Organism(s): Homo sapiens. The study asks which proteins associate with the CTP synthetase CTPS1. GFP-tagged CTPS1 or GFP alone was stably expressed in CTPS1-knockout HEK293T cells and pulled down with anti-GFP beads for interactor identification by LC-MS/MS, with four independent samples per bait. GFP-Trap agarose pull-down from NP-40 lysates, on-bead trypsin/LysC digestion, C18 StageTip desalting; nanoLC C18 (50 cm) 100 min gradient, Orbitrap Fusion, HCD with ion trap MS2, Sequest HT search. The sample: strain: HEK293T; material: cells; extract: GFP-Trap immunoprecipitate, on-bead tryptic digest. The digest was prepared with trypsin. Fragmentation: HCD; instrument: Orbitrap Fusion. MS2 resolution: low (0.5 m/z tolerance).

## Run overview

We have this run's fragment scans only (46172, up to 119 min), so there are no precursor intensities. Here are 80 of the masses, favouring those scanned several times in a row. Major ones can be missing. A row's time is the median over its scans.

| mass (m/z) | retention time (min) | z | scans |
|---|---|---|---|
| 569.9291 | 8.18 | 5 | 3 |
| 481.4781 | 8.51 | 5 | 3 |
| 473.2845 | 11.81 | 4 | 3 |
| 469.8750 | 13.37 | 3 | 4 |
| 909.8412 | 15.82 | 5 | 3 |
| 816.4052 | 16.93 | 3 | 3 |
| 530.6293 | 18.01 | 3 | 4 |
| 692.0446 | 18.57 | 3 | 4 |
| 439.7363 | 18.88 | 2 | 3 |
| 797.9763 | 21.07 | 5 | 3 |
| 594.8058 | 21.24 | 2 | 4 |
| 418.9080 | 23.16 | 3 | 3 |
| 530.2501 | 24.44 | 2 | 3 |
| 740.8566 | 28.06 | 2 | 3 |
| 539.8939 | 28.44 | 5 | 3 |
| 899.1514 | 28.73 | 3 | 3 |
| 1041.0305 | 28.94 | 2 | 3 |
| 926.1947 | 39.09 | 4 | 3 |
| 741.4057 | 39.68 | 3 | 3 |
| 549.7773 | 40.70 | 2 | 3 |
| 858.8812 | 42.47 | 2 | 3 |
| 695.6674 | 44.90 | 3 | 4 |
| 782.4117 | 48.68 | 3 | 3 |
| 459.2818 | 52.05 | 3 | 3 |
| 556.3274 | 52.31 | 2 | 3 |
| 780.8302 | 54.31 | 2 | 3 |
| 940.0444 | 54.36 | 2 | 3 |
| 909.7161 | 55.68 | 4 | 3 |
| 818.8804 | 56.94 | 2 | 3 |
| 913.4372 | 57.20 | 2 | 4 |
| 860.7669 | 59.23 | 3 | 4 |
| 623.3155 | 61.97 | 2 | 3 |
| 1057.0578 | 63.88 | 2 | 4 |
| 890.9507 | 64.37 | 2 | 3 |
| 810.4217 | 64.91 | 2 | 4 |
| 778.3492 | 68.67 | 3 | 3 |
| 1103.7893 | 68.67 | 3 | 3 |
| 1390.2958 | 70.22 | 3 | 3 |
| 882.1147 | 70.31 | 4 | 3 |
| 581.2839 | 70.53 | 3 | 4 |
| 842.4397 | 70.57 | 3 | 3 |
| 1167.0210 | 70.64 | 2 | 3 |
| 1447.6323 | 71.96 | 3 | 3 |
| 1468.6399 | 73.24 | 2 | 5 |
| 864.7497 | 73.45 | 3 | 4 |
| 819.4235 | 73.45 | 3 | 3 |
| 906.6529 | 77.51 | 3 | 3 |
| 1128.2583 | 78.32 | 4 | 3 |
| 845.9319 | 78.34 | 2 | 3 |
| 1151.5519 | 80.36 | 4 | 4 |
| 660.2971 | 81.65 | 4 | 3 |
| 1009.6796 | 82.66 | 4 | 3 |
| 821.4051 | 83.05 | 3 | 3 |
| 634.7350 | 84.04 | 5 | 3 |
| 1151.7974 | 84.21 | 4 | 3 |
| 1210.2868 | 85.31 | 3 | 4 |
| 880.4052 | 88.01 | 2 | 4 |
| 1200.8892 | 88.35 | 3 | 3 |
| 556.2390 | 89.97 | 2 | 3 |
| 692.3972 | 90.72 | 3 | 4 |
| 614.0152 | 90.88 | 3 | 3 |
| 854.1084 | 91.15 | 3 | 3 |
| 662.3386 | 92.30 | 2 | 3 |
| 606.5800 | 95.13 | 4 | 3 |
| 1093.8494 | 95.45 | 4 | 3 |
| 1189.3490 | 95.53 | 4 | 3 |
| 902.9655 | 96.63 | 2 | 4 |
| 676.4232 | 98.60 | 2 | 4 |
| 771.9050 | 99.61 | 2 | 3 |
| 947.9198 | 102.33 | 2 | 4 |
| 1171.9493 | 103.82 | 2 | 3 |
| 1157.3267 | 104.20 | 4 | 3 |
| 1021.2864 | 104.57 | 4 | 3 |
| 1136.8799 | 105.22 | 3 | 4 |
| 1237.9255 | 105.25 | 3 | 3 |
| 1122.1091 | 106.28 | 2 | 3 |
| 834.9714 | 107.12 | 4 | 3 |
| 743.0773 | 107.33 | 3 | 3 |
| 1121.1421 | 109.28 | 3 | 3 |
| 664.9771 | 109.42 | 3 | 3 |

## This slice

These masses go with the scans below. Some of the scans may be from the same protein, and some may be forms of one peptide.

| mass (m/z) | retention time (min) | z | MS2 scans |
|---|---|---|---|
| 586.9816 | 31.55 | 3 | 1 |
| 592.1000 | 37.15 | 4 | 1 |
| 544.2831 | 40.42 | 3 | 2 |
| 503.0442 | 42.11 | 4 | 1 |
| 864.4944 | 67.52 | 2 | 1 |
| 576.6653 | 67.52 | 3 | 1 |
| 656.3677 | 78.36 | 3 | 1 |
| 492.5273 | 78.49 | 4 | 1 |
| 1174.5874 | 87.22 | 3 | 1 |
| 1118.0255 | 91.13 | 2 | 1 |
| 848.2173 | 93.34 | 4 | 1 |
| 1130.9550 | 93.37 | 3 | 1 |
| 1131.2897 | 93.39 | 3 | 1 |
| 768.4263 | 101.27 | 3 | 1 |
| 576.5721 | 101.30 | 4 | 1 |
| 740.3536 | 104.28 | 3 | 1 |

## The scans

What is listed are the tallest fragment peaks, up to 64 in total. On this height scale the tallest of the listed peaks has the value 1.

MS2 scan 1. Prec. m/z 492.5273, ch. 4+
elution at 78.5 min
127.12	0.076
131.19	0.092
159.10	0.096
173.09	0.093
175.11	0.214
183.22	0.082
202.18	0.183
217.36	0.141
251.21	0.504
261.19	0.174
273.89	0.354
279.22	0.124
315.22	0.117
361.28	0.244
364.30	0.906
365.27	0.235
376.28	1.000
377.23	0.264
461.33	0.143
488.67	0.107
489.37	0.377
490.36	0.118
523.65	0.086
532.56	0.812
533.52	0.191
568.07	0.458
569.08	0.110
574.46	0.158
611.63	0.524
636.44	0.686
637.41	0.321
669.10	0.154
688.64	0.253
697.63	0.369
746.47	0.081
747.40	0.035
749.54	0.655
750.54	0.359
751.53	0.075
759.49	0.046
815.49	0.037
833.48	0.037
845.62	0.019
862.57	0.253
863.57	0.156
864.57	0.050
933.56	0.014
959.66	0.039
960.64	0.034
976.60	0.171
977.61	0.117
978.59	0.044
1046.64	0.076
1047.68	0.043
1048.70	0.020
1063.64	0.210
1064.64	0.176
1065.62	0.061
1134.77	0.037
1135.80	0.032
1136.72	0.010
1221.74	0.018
Rank 1: LHLPIGDSASNLLFKWR, probability 0.99
From: CTP synthase 2 (CTPS2, Q9NRF8)
Labelled peaks: 364.30 (b3) | 532.56 (y8++) | 636.44 (y4) | 749.54 (y5) | 611.63 (y10++) | 251.21 (b2) | 568.07 (y9++) | 489.37 (y3) | 697.63 (y12++) | 750.54 (y5 M+1) | 637.41 (y4 M+1) | 862.57 (y6) | 688.64 (y12-H2O++) | 361.28 (y2) | 365.27 (b3 M+1) | 175.11 (y1) | 1063.64 (y8) | 1064.64 (y8 M+1) | 976.60 (y7) | 574.46 (b5) | 863.57 (y6 M+1) | 669.10 (y11++) | 461.33 (b4) | 490.36 (y3 M+1) | 977.61 (y7 M+1) | 159.10 (W immonium) | 746.47 (b7) | 1046.64 (y8-NH3) | 1047.68 (y8-NH3 M+1) | 959.66 (y7-NH3) | 833.48 (b8) | 1134.77 (y9) | 815.49 (b8-H2O) | 747.40 (b7 M+1) | 1135.80 (y9 M+1) | 1221.74 (y10)

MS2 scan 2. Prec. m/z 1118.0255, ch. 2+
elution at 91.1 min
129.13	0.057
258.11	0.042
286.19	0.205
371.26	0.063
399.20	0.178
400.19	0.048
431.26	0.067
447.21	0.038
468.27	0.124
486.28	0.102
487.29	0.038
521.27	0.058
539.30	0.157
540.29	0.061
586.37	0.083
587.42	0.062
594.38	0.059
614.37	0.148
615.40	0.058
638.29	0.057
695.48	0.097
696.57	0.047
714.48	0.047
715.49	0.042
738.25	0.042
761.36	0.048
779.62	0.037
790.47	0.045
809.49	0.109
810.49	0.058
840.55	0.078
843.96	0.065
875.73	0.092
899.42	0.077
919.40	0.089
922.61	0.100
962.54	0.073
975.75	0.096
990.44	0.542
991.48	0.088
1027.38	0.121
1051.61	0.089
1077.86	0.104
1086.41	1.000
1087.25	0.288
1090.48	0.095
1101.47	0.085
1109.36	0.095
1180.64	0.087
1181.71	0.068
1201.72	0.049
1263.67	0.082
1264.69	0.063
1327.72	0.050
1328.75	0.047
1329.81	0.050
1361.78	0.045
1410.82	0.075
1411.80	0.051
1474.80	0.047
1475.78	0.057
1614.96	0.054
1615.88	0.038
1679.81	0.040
Rank 1: [Acetyl]-AGDLSAGFFM[Oxidation]EELNTYRQK, probability 0.99
From: Interferon-induced, double-stranded RNA-activated protein kinase (EIF2AK2, P19525)
Labelled peaks: 286.19 (b3) | 399.20 (b4) | 539.30 (b6-H2O) | 614.37 (b7) | 468.27 (b5-H2O) | 809.49 (y6) | 486.28 (b5) | 922.61 (y7) | 695.48 (y5) | 975.75 (y16++) | 1109.36 (precursor-H2O++) | 875.73 (y14++) | 919.40 (y15++) | 1051.61 (y8) | 1180.64 (y9) | 586.37 (a7) | 1181.71 (y9 M+1) | 431.26 (y3) | 371.26 (a4) | 594.38 (y4) | 615.40 (b7 M+1) | 810.49 (y6 M+1) | 129.13 (y1-H2O) | 1327.72 (y10) | 400.19 (b4 M+1) | 761.36 (b8) | 1474.80 (y11) | 1328.75 (y10 M+1) | 696.57 (y5 M+1) | 487.29 (b5 M+1)

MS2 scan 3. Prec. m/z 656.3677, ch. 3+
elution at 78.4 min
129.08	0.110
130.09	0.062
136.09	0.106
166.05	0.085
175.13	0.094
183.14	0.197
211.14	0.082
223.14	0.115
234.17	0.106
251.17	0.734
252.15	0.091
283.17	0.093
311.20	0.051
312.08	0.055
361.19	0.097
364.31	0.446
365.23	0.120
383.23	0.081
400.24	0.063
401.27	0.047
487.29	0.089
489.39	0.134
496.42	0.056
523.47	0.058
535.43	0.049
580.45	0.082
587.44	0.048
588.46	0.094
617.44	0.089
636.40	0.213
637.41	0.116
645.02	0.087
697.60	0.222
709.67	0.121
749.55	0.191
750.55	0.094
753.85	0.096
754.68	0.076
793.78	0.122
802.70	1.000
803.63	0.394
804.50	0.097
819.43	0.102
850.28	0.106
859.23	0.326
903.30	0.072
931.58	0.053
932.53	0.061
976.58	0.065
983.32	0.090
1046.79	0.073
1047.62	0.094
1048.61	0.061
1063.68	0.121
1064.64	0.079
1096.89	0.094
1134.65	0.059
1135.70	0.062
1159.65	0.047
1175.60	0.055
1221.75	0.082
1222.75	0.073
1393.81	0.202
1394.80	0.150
The same neutral mass as scan 1, in a different charge state and at about the same time. The peaks in common include that scan's y3, y4, y5, y7, y8, y9, y10 and y12++.
Rank 1: LHLPIGDSASNLLFKWR, probability 0.99
From: CTP synthase 2 (CTPS2, Q9NRF8)
Labelled peaks: 802.70 (y14++) | 251.17 (b2) | 364.31 (b3) | 859.23 (y15++) | 697.60 (y12++) | 636.40 (y4) | 1393.81 (y12) | 749.55 (y5) | 1394.80 (y12 M+1) | 489.39 (y3) | 1063.68 (y8) | 365.23 (b3 M+1) | 637.41 (y4 M+1) | 223.14 (a2) | 850.28 (y15-H2O++) | 361.19 (y2) | 753.85 (y13++) | 175.13 (y1) | 750.55 (y5 M+1) | 487.29 (b10-H2O++) | 1221.75 (y10) | 1064.64 (y8 M+1) | 1222.75 (y10 M+1) | 976.58 (y7) | 1134.65 (y9) | 523.47 (y8-H2O++) | 496.42 (b10++) | 535.43 (y14+++)

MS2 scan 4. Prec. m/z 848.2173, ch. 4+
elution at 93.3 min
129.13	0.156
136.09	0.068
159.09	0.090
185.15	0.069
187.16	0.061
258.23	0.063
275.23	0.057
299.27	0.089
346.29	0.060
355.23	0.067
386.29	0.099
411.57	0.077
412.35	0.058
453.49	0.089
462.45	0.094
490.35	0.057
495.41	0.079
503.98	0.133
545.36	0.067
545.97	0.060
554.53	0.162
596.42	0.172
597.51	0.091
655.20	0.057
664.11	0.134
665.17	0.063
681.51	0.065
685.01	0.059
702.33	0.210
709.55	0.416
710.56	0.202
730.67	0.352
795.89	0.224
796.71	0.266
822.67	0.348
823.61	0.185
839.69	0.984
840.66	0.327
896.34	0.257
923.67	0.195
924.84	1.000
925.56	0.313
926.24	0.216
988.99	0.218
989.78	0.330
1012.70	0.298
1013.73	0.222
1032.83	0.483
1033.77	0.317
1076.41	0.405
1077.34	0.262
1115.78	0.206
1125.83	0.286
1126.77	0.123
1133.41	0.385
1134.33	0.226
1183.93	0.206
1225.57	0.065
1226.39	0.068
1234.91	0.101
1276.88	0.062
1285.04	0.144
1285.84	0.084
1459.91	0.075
Rank 1: KAVSPLLLTTTNSSEGLSMGNYIGLINRIAQK, probability 0.99
From: Interferon-induced, double-stranded RNA-activated protein kinase (EIF2AK2, P19525)
Labelled peaks: 924.84 (y17++) | 839.69 (y15++) | 1032.83 (y19++) | 709.55 (b7) | 1076.41 (y20++) | 1133.41 (y21++ or b22++) | 730.67 (y13++) | 822.67 (b8) | 1012.70 (y9) | 1125.83 (y10 or b11) | 896.34 (y16++) | 1013.73 (y9 M+1) | 988.99 (y18++) | 702.33 (y12++) | 1183.93 (y22++) | 710.56 (b7 M+1) | 923.67 (b9) | 823.61 (b8 M+1) | 596.42 (b6) | 1285.04 (y24++) | 664.11 (b13++) | 386.29 (b4) | 462.45 (b9++) | 299.27 (b3) | 1459.91 (y13) | 136.09 (Y immonium) | 355.23 (b7++) | 681.51 (a7) | 258.23 (y2-NH3) | 346.29 (y3) | 275.23 (y2)

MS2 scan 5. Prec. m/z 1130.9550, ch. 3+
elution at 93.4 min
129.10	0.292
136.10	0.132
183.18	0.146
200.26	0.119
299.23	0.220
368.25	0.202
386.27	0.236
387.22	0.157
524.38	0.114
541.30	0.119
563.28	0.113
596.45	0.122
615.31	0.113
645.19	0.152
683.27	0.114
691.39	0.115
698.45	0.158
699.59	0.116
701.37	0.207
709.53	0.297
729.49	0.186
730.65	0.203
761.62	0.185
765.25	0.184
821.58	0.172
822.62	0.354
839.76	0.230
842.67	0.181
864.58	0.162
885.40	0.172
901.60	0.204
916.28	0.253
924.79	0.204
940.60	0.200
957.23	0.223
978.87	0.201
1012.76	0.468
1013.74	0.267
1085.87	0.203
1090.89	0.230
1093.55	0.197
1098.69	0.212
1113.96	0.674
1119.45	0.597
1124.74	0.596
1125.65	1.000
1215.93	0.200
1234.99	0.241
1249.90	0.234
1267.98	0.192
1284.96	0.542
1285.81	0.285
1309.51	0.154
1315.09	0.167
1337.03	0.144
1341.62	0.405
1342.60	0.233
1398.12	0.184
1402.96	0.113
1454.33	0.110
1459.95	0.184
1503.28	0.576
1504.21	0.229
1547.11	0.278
Rank 1: KAVSPLLLTTTNSSEGLSMGNYIGLINRIAQK selected as M+1, probability 0.95
From: Interferon-induced, double-stranded RNA-activated protein kinase (EIF2AK2, P19525)
Labelled peaks: 1125.65 (y10 or b11) | 1503.28 (y28++) | 1284.96 (y24++) | 1012.76 (y9) | 1341.62 (y25++) | 822.62 (b8) | 709.53 (b7) | 129.10 (y1-H2O) | 1013.74 (y9 M+1) | 386.27 (b4) | 839.76 (y15++) | 957.23 (b19-H2O++) | 299.23 (b3) | 924.79 (y17++) | 730.65 (y13++) | 368.25 (b4-H2O) | 729.49 (y6) | 1398.12 (y26++) | 1459.95 (y13) | 842.67 (y7) | 645.19 (y11++) | 183.18 (b2-NH3) | 136.10 (Y immonium) | 596.45 (b6) | 200.26 (b2) | 691.39 (b7-H2O) | 1402.96 (y12) | 615.31 (y5) | 563.28 (b11++ or y10++) | 1454.33 (y27++)

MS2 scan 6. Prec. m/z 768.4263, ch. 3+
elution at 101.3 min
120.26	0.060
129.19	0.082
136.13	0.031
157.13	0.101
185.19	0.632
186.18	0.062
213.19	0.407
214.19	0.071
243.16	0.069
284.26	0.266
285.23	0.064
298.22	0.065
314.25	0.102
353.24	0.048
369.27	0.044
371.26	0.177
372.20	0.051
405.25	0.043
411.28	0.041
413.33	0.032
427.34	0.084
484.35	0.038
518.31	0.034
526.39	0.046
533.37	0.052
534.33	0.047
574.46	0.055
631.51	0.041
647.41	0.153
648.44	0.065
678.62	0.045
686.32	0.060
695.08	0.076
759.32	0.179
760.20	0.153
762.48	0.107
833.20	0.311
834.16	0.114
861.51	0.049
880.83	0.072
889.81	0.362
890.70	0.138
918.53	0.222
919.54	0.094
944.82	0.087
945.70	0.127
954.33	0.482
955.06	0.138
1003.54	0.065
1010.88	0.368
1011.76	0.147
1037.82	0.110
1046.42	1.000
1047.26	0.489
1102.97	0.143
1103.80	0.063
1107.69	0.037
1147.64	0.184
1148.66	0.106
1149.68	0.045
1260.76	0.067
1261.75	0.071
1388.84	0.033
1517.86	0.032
Rank 1: VLALELFEQITKGVDYIHSK, probability 0.99
From: Interferon-induced, double-stranded RNA-activated protein kinase (EIF2AK2, P19525)
Labelled peaks: 1046.42 (y18++ or y9) | 185.19 (a2) | 954.33 (y16++) | 213.19 (b2) | 1010.88 (y17++) | 889.81 (y15++) | 833.20 (y14++) | 284.26 (b3) | 918.53 (y8) | 1147.64 (y10) | 759.32 (y13++) | 371.26 (y3) | 647.41 (y5) | 1102.97 (y19++) | 1148.66 (y10 M+1) | 919.54 (y8 M+1) | 129.19 (y1-H2O) | 695.08 (y12++) | 1260.76 (y11) | 648.44 (y5 M+1) | 120.26 (F immonium) | 574.46 (y10++) | 372.20 (y3 M+1) | 861.51 (y7) | 353.24 (y3-H2O) | 526.39 (b5) | 484.35 (y4) | 1388.84 (y12) | 1517.86 (y13) | 136.13 (Y immonium)

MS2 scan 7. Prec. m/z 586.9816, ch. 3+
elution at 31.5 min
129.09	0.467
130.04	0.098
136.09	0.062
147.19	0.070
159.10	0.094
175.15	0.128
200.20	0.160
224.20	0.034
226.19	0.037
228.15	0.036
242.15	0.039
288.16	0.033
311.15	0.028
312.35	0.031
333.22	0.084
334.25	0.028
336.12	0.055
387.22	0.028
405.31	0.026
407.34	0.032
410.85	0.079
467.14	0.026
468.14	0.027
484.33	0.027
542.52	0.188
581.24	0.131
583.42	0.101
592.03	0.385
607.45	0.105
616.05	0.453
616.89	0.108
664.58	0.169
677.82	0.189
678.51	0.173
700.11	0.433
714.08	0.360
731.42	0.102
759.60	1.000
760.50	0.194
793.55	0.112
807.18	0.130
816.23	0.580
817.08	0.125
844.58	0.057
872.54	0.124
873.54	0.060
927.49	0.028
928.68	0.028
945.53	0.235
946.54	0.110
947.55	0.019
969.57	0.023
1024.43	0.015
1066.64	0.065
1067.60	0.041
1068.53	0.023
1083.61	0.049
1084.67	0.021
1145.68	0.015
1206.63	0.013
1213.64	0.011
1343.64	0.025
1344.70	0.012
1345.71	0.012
Rank 1: KLYGDVPFIEERHR, probability 0.99
From: CTP synthase 2 (CTPS2, Q9NRF8)
Labelled peaks: 759.60 (y12++) | 816.23 (y13++) | 592.03 (y9++) | 677.82 (y11++) | 542.52 (y8++) | 581.24 (precursor-H2O+++) | 807.18 (y13-H2O++) | 175.15 (y1) | 1066.64 (y8-NH3) | 136.09 (Y immonium) | 1083.61 (y8) | 1067.60 (y8-NH3 M+1) | 242.15 (b2) | 224.20 (b2-H2O) | 312.35 (y2) | 468.14 (y3) | 405.31 (b3) | 969.57 (y7-NH3) | 1084.67 (y8 M+1)

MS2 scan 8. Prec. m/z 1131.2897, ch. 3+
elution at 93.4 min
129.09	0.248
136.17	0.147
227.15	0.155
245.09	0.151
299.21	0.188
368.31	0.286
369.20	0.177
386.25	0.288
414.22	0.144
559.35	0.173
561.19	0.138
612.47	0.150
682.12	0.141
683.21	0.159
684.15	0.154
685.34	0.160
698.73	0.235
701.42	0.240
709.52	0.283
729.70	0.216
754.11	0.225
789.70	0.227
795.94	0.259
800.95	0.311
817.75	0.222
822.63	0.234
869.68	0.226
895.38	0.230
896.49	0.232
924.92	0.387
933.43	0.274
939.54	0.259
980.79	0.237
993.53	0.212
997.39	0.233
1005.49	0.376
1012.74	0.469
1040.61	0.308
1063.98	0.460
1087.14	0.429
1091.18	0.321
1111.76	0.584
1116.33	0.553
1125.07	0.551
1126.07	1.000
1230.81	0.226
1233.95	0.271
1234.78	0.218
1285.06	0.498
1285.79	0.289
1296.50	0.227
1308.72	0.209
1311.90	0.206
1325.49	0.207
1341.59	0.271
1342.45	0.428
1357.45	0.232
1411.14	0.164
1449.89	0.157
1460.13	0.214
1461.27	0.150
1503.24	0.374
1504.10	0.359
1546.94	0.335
Rank 1: KAVSPLLLTTTNSSEGLSMGNYIGLINRIAQK selected as M+2, probability 0.80 or KAVSPLLLTTTN[Deamidated]SSEGLSMGNYIGLINRIAQK selected as M+1, probability 0.05 or other, probability 0.15
A deamidated peptide is hard to tell from a heavier isotope of the unmodified one.
From: Interferon-induced, double-stranded RNA-activated protein kinase (EIF2AK2, P19525)
Labelled peaks for the first candidate: 1126.07 (y10 or b11) | 1125.07 (precursor-H2O+++) | 1285.06 (y24++) | 1012.74 (y9) | 924.92 (y17++) | 1503.24 (y28++) | 386.25 (b4) | 368.31 (b4-H2O) | 709.52 (b7) | 1341.59 (y25++) | 822.63 (b8) | 896.49 (y16++) | 789.70 (y22+++) | 729.70 (y6) | 1460.13 (y13) | 1308.72 (b13-H2O) | 299.21 (b3) | 1461.27 (y13 M+1) | 136.17 (Y immonium)

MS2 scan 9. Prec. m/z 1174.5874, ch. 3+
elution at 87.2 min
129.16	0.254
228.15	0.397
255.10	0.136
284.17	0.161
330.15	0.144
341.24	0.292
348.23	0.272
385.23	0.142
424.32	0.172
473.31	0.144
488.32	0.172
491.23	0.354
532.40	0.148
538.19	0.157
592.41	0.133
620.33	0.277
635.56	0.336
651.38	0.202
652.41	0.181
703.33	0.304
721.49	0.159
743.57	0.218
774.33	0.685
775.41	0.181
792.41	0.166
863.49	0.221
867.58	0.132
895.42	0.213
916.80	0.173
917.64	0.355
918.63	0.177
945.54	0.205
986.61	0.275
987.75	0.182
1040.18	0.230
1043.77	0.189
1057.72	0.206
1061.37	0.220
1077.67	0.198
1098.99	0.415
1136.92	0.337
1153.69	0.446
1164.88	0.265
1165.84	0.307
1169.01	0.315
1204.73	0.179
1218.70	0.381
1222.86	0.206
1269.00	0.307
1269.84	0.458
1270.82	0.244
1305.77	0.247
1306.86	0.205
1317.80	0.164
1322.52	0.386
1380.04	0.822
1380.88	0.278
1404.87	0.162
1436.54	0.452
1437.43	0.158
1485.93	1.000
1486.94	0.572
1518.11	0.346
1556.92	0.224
Rank 1: LNLM[Oxidation]YIDSIDLEKITETEDPVKFHEAWQK, probability 0.90
From: CTP synthase 2 (CTPS2, Q9NRF8)
Labelled peaks: 1380.04 (y23++) | 1269.84 (y10) | 1436.54 (y24++ or b12) | 228.15 (b2) | 1322.52 (y22++) | 1518.11 (y25++) | 1136.92 (y28+++) | 635.56 (y10++) | 1169.01 (precursor-H2O+++) | 341.24 (b3) | 1164.88 (y19++) | 129.16 (y1-H2O) | 1270.82 (y10 M+1) | 863.49 (y14-H2O++) | 945.54 (y7) | 651.38 (b5) | 1043.77 (y17++) | 488.32 (b4) | 532.40 (y4) | 473.31 (y7++)

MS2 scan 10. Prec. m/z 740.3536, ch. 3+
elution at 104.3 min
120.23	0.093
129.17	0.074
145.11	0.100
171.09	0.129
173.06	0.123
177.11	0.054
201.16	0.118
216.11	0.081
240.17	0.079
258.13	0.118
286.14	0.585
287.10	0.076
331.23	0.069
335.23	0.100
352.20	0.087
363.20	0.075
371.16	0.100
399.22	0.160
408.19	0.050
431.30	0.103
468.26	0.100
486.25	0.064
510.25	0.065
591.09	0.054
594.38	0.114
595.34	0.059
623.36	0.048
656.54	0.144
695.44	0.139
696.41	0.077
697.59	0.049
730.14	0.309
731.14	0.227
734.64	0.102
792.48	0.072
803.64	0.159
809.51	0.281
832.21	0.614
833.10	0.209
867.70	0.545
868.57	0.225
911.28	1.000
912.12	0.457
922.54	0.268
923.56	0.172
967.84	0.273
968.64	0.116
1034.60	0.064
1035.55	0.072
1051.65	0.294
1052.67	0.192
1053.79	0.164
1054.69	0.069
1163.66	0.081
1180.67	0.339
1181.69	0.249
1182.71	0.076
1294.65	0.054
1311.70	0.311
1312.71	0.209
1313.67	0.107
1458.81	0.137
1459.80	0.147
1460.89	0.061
Relative to scan 2, this peptide measures about 16.00 Da lighter. The peaks in common include that scan's b5, y3, y4, y5, y6, y7, y8 and y9. Moved by the same mass, divided by the ion's charge: scan 2's y10 to 1311.70, y11 to 1458.81, y14++ to 867.70, y15++ to 911.28, y16++ to 967.84.
Rank 1: [Acetyl]-AGDLSAGFFMEELNTYRQK, probability 0.99
From: Interferon-induced, double-stranded RNA-activated protein kinase (EIF2AK2, P19525)
Labelled peaks: 911.28 (y15++) | 832.21 (y13++) | 286.14 (b3) | 867.70 (y14++) | 1180.67 (y9) | 1311.70 (y10) | 730.14 (y11++) | 1051.65 (y8) | 809.51 (y6) | 967.84 (y16++) | 922.54 (y7) | 1181.69 (y9 M+1) | 1312.71 (y10 M+1) | 1052.67 (y8 M+1) | 923.56 (y7 M+1) | 399.22 (b4) | 803.64 (y12++) | 1459.80 (y11 M+1) | 656.54 (y10++) | 695.44 (y5) | 1458.81 (y11) | 171.09 (b2) | 258.13 (a3) | 594.38 (y4) | 431.30 (y3) | 734.64 (precursor-H2O+++) | 468.26 (b5-H2O) | 120.23 (F immonium) | 1163.66 (y9-NH3) | 216.11 (y3++) | 696.41 (y5 M+1) | 129.17 (y1-H2O) | 792.48 (y6-NH3) | 1034.60 (y8-NH3) | 486.25 (b5) | 595.34 (y4 M+1) | 1294.65 (y10-NH3) | 591.09 (y9++)

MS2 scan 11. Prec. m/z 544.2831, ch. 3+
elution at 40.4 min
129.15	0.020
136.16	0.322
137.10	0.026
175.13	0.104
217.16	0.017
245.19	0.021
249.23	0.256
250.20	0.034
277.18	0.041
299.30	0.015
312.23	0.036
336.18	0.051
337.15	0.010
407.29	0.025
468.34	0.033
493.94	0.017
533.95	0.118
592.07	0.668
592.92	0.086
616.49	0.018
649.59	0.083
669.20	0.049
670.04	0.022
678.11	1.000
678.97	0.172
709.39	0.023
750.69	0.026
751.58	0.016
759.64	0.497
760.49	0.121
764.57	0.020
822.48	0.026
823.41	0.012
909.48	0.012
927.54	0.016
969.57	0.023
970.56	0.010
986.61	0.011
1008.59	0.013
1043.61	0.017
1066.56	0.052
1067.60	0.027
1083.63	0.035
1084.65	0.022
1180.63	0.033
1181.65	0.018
Relative to scan 7, this peptide measures about 128.10 Da lighter. Shared peaks include that scan's y1, y2, y3, y8, y9++, y11++ and y12++. Shifted by that mass: that scan's b3 to 277.18 (b2 here).
Rank 1: LYGDVPFIEERHR, probability 0.99
From: CTP synthase 2 (CTPS2, Q9NRF8)
Labelled peaks: 678.11 (y11++) | 592.07 (y9++) | 759.64 (y12++) | 136.16 (Y immonium) | 249.23 (a2) | 175.13 (y1) | 649.59 (y10++) | 1066.56 (y8-NH3) | 277.18 (b2) | 312.23 (y2) | 1083.63 (y8) | 468.34 (y3) | 1067.60 (y8-NH3 M+1) | 822.48 (y6-NH3) | 709.39 (y5-NH3) | 969.57 (y7-NH3) | 1084.65 (y8 M+1) | 823.41 (y6-NH3 M+1) | 986.61 (y7) | 970.56 (y7-NH3 M+1)

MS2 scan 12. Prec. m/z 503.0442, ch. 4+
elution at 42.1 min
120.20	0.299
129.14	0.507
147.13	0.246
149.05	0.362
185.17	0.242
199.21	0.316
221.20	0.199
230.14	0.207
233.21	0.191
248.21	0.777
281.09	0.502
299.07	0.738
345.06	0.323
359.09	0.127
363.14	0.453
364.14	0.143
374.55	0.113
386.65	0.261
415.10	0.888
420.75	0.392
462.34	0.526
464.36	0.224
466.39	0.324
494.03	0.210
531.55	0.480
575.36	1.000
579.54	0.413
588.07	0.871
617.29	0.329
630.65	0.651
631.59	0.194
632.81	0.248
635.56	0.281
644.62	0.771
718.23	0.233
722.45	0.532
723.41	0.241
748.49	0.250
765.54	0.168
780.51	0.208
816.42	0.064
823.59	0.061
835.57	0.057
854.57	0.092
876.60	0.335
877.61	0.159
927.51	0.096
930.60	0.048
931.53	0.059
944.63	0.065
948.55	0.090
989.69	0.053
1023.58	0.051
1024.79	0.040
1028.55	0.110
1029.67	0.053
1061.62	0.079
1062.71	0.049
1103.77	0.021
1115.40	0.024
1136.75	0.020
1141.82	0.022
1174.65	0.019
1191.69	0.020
Rank 1: LIHRDLKPSNIFLVDTK, probability 0.99
From: Interferon-induced, double-stranded RNA-activated protein kinase (EIF2AK2, P19525)
Labelled peaks: 575.36 (y5) | 588.07 (b10++) | 248.21 (y2) | 644.62 (b11++) | 722.45 (y6) | 462.34 (y4) | 129.14 (y1-H2O) | 363.14 (y3) | 876.60 (b7) | 199.21 (a2) | 120.20 (F immonium) | 635.56 (b11-H2O++ or b5) | 748.49 (b6) | 632.81 (y16+++) | 147.13 (y1) | 723.41 (y6 M+1) | 718.23 (b12++) | 230.14 (y2-H2O) | 765.54 (b13-H2O++) | 877.61 (b7 M+1) | 364.14 (y3 M+1) | 948.55 (y16++) | 823.59 (y14++) | 931.53 (y8-H2O) | 835.57 (y7) | 1174.65 (b10)

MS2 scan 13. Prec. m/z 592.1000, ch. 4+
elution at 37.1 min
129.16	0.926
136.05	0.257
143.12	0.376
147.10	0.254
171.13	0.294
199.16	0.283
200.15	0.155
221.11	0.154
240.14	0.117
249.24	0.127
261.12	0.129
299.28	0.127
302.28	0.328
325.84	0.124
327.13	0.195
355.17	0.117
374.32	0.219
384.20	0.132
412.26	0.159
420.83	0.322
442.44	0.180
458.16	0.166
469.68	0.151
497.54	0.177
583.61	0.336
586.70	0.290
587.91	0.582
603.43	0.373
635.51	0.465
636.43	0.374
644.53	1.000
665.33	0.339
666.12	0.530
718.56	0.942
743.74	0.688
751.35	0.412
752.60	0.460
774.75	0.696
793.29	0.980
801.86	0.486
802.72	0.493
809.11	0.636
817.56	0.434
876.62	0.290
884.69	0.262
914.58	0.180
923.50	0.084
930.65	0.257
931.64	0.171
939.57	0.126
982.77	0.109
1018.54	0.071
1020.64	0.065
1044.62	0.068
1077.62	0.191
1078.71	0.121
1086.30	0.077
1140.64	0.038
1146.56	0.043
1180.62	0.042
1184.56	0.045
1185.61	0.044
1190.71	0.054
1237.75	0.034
Rank 1: LIHRDLKPSNIFLVDTKQVK selected as M+1, probability 0.99
From: Interferon-induced, double-stranded RNA-activated protein kinase (EIF2AK2, P19525)
Labelled peaks: 644.53 (b11++) | 718.56 (y6) | 129.16 (y1-H2O) | 774.75 (b13++) | 809.11 (y14++) | 587.91 (b10++) | 635.51 (b5) | 817.56 (y7) | 751.35 (y19+++) | 603.43 (y5) | 302.28 (y5++) | 876.62 (b7) | 199.16 (a2) | 930.65 (y8) | 147.10 (y1) | 374.32 (y3) | 1077.62 (y9) | 931.64 (y8 M+1) | 1078.71 (y9 M+1) | 1190.71 (y10)

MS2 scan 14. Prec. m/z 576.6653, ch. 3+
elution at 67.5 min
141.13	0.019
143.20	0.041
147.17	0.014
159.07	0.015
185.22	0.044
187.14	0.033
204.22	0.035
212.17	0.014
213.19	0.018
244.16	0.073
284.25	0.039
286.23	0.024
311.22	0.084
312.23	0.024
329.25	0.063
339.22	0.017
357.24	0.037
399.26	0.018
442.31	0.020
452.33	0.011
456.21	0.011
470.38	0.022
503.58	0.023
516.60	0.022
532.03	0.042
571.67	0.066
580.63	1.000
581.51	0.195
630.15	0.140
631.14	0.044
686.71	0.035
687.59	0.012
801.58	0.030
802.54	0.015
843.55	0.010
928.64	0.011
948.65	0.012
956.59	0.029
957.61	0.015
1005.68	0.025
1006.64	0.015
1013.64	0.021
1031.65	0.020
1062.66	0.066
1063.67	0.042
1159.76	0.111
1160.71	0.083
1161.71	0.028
Rank 1: ADGILVPGGFGIRGTLGK, probability 0.99
From: CTP synthase 2 (CTPS2, Q9NRF8)
Labelled peaks: 580.63 (y12++) | 630.15 (y13++) | 1159.76 (y12) | 311.22 (y9-H2O+++ or y9-NH3+++) | 1160.71 (y12 M+1) | 244.16 (b3) | 1062.66 (y11) | 329.25 (a4) | 532.03 (y11++) | 1063.67 (y11 M+1) | 357.24 (b4) | 686.71 (y14++) | 204.22 (y2) | 187.14 (b2) | 801.58 (y8) | 1005.68 (y10) | 503.58 (y10++) | 470.38 (b5) | 802.54 (y8 M+1) | 1006.64 (y10 M+1) | 147.17 (y1) | 948.65 (y9)

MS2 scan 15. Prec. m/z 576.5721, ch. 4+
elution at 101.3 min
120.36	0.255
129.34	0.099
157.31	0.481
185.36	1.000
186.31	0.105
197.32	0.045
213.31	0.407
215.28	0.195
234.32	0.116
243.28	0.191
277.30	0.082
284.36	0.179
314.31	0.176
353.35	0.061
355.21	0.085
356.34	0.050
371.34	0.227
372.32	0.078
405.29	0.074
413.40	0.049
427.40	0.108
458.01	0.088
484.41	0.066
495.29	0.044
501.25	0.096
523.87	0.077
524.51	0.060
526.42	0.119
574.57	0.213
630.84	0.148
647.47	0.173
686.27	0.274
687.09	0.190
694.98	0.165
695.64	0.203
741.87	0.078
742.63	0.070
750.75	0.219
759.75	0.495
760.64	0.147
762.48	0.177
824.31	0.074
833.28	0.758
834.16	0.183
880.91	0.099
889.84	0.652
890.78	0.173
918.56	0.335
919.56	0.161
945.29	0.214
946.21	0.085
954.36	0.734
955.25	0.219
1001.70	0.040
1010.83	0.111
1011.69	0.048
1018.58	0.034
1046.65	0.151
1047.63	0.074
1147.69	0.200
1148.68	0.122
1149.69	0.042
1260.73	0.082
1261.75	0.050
The same neutral mass as scan 6, in a different charge state and at about the same time. The peaks in common include that scan's y10++, y11, y12++, y13++, y14++, y15++, y16++ and y17++.
Rank 1: VLALELFEQITKGVDYIHSK, probability 0.99
From: Interferon-induced, double-stranded RNA-activated protein kinase (EIF2AK2, P19525)
Labelled peaks: 185.36 (a2) | 833.28 (y14++) | 954.36 (y16++) | 889.84 (y15++) | 759.75 (y13++) | 213.31 (b2) | 918.56 (y8) | 371.34 (y3) | 750.75 (y13-H2O++) | 945.29 (y16-H2O++) | 574.57 (y10++) | 1147.69 (y10) | 284.36 (b3) | 762.48 (y6) | 647.47 (y5) | 694.98 (y12++) | 919.56 (y8 M+1) | 1046.65 (y9) | 1148.68 (y10 M+1) | 526.42 (b5) | 234.32 (y2) | 1010.83 (y17++) | 1260.73 (y11) | 372.32 (y3 M+1) | 523.87 (y9++) | 1047.63 (y9 M+1) | 484.41 (y4) | 353.35 (y3-H2O) | 1261.75 (y11 M+1) | 1001.70 (y17-H2O++)

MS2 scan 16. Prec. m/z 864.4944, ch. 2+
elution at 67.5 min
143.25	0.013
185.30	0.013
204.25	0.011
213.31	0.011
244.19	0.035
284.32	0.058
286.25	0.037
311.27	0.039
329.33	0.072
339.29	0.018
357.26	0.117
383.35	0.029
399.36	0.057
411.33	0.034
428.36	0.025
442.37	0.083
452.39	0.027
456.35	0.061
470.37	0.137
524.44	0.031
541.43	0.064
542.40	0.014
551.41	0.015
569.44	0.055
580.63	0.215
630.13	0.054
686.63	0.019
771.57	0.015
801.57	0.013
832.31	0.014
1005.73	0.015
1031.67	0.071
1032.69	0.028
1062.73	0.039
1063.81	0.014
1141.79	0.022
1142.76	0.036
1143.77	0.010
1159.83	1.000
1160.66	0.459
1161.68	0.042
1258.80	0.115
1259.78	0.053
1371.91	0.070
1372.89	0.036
Same neutral mass as scan 14, at another charge and at about the same time. The peaks in common include that scan's b4, b5, y2, y8, y11, y12, y12++ and y13++.
Rank 1: ADGILVPGGFGIRGTLGK, probability 0.99
From: CTP synthase 2 (CTPS2, Q9NRF8)
Labelled peaks: 1159.83 (y12) | 1160.66 (y12 M+1) | 580.63 (y12++) | 470.37 (b5) | 357.26 (b4) | 1258.80 (y13) | 442.37 (a5) | 329.33 (a4) | 1371.91 (y14) | 541.43 (a6) | 569.44 (b6) | 630.13 (y13++) | 1259.78 (y13 M+1) | 1062.73 (y11) | 1372.89 (y14 M+1) | 1142.76 (y12-NH3) | 244.19 (b3) | 452.39 (b5-H2O) | 1141.79 (y12-H2O) | 339.29 (b4-H2O) | 551.41 (b6-H2O) | 1063.81 (y11 M+1) | 801.57 (y8) | 204.25 (y2) | 1143.77 (y12-NH3 M+1)

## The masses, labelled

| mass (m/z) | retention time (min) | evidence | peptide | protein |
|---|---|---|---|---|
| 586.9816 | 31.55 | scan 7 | KLYGDVPFIEERHR | CTPS2 |
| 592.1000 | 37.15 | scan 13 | LIHRDLKPSNIFLVDTKQVK selected as M+1 | EIF2AK2 |
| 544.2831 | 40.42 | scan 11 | LYGDVPFIEERHR | CTPS2 |
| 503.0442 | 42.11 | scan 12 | LIHRDLKPSNIFLVDTK | EIF2AK2 |
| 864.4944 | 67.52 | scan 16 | ADGILVPGGFGIRGTLGK | CTPS2 |
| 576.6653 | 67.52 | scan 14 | ADGILVPGGFGIRGTLGK | CTPS2 |
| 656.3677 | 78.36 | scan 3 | LHLPIGDSASNLLFKWR | CTPS2 |
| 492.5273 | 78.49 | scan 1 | LHLPIGDSASNLLFKWR | CTPS2 |
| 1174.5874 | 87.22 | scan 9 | LNLM[Oxidation]YIDSIDLEKITETEDPVKFHEAWQK | CTPS2 |
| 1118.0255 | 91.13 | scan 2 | [Acetyl]-AGDLSAGFFM[Oxidation]EELNTYRQK | EIF2AK2 |
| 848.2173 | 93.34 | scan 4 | KAVSPLLLTTTNSSEGLSMGNYIGLINRIAQK | EIF2AK2 |
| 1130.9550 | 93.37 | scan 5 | KAVSPLLLTTTNSSEGLSMGNYIGLINRIAQK selected as M+1 | EIF2AK2 |
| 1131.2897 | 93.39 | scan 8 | KAVSPLLLTTTNSSEGLSMGNYIGLINRIAQK selected as M+2 (uncertain) | EIF2AK2 |
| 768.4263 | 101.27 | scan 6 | VLALELFEQITKGVDYIHSK | EIF2AK2 |
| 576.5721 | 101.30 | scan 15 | VLALELFEQITKGVDYIHSK | EIF2AK2 |
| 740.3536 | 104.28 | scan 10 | [Acetyl]-AGDLSAGFFMEELNTYRQK | EIF2AK2 |

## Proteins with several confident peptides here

- Scans 1, 3, 7, 9, 11, 14 and 16: 5 peptides of CTP synthase 2 (CTPS2, Q9NRF8). These scans cover residues 270-286, 332-360, 364-381 and 466-479 of its 586 residues.
- Scans 2, 4, 5, 6, 8, 10, 12, 13 and 15: 5 peptides of Interferon-induced, double-stranded RNA-activated protein kinase (EIF2AK2, P19525). These scans cover residues 2-20, 80-111, 389-408 and 410-429 of its 551 residues.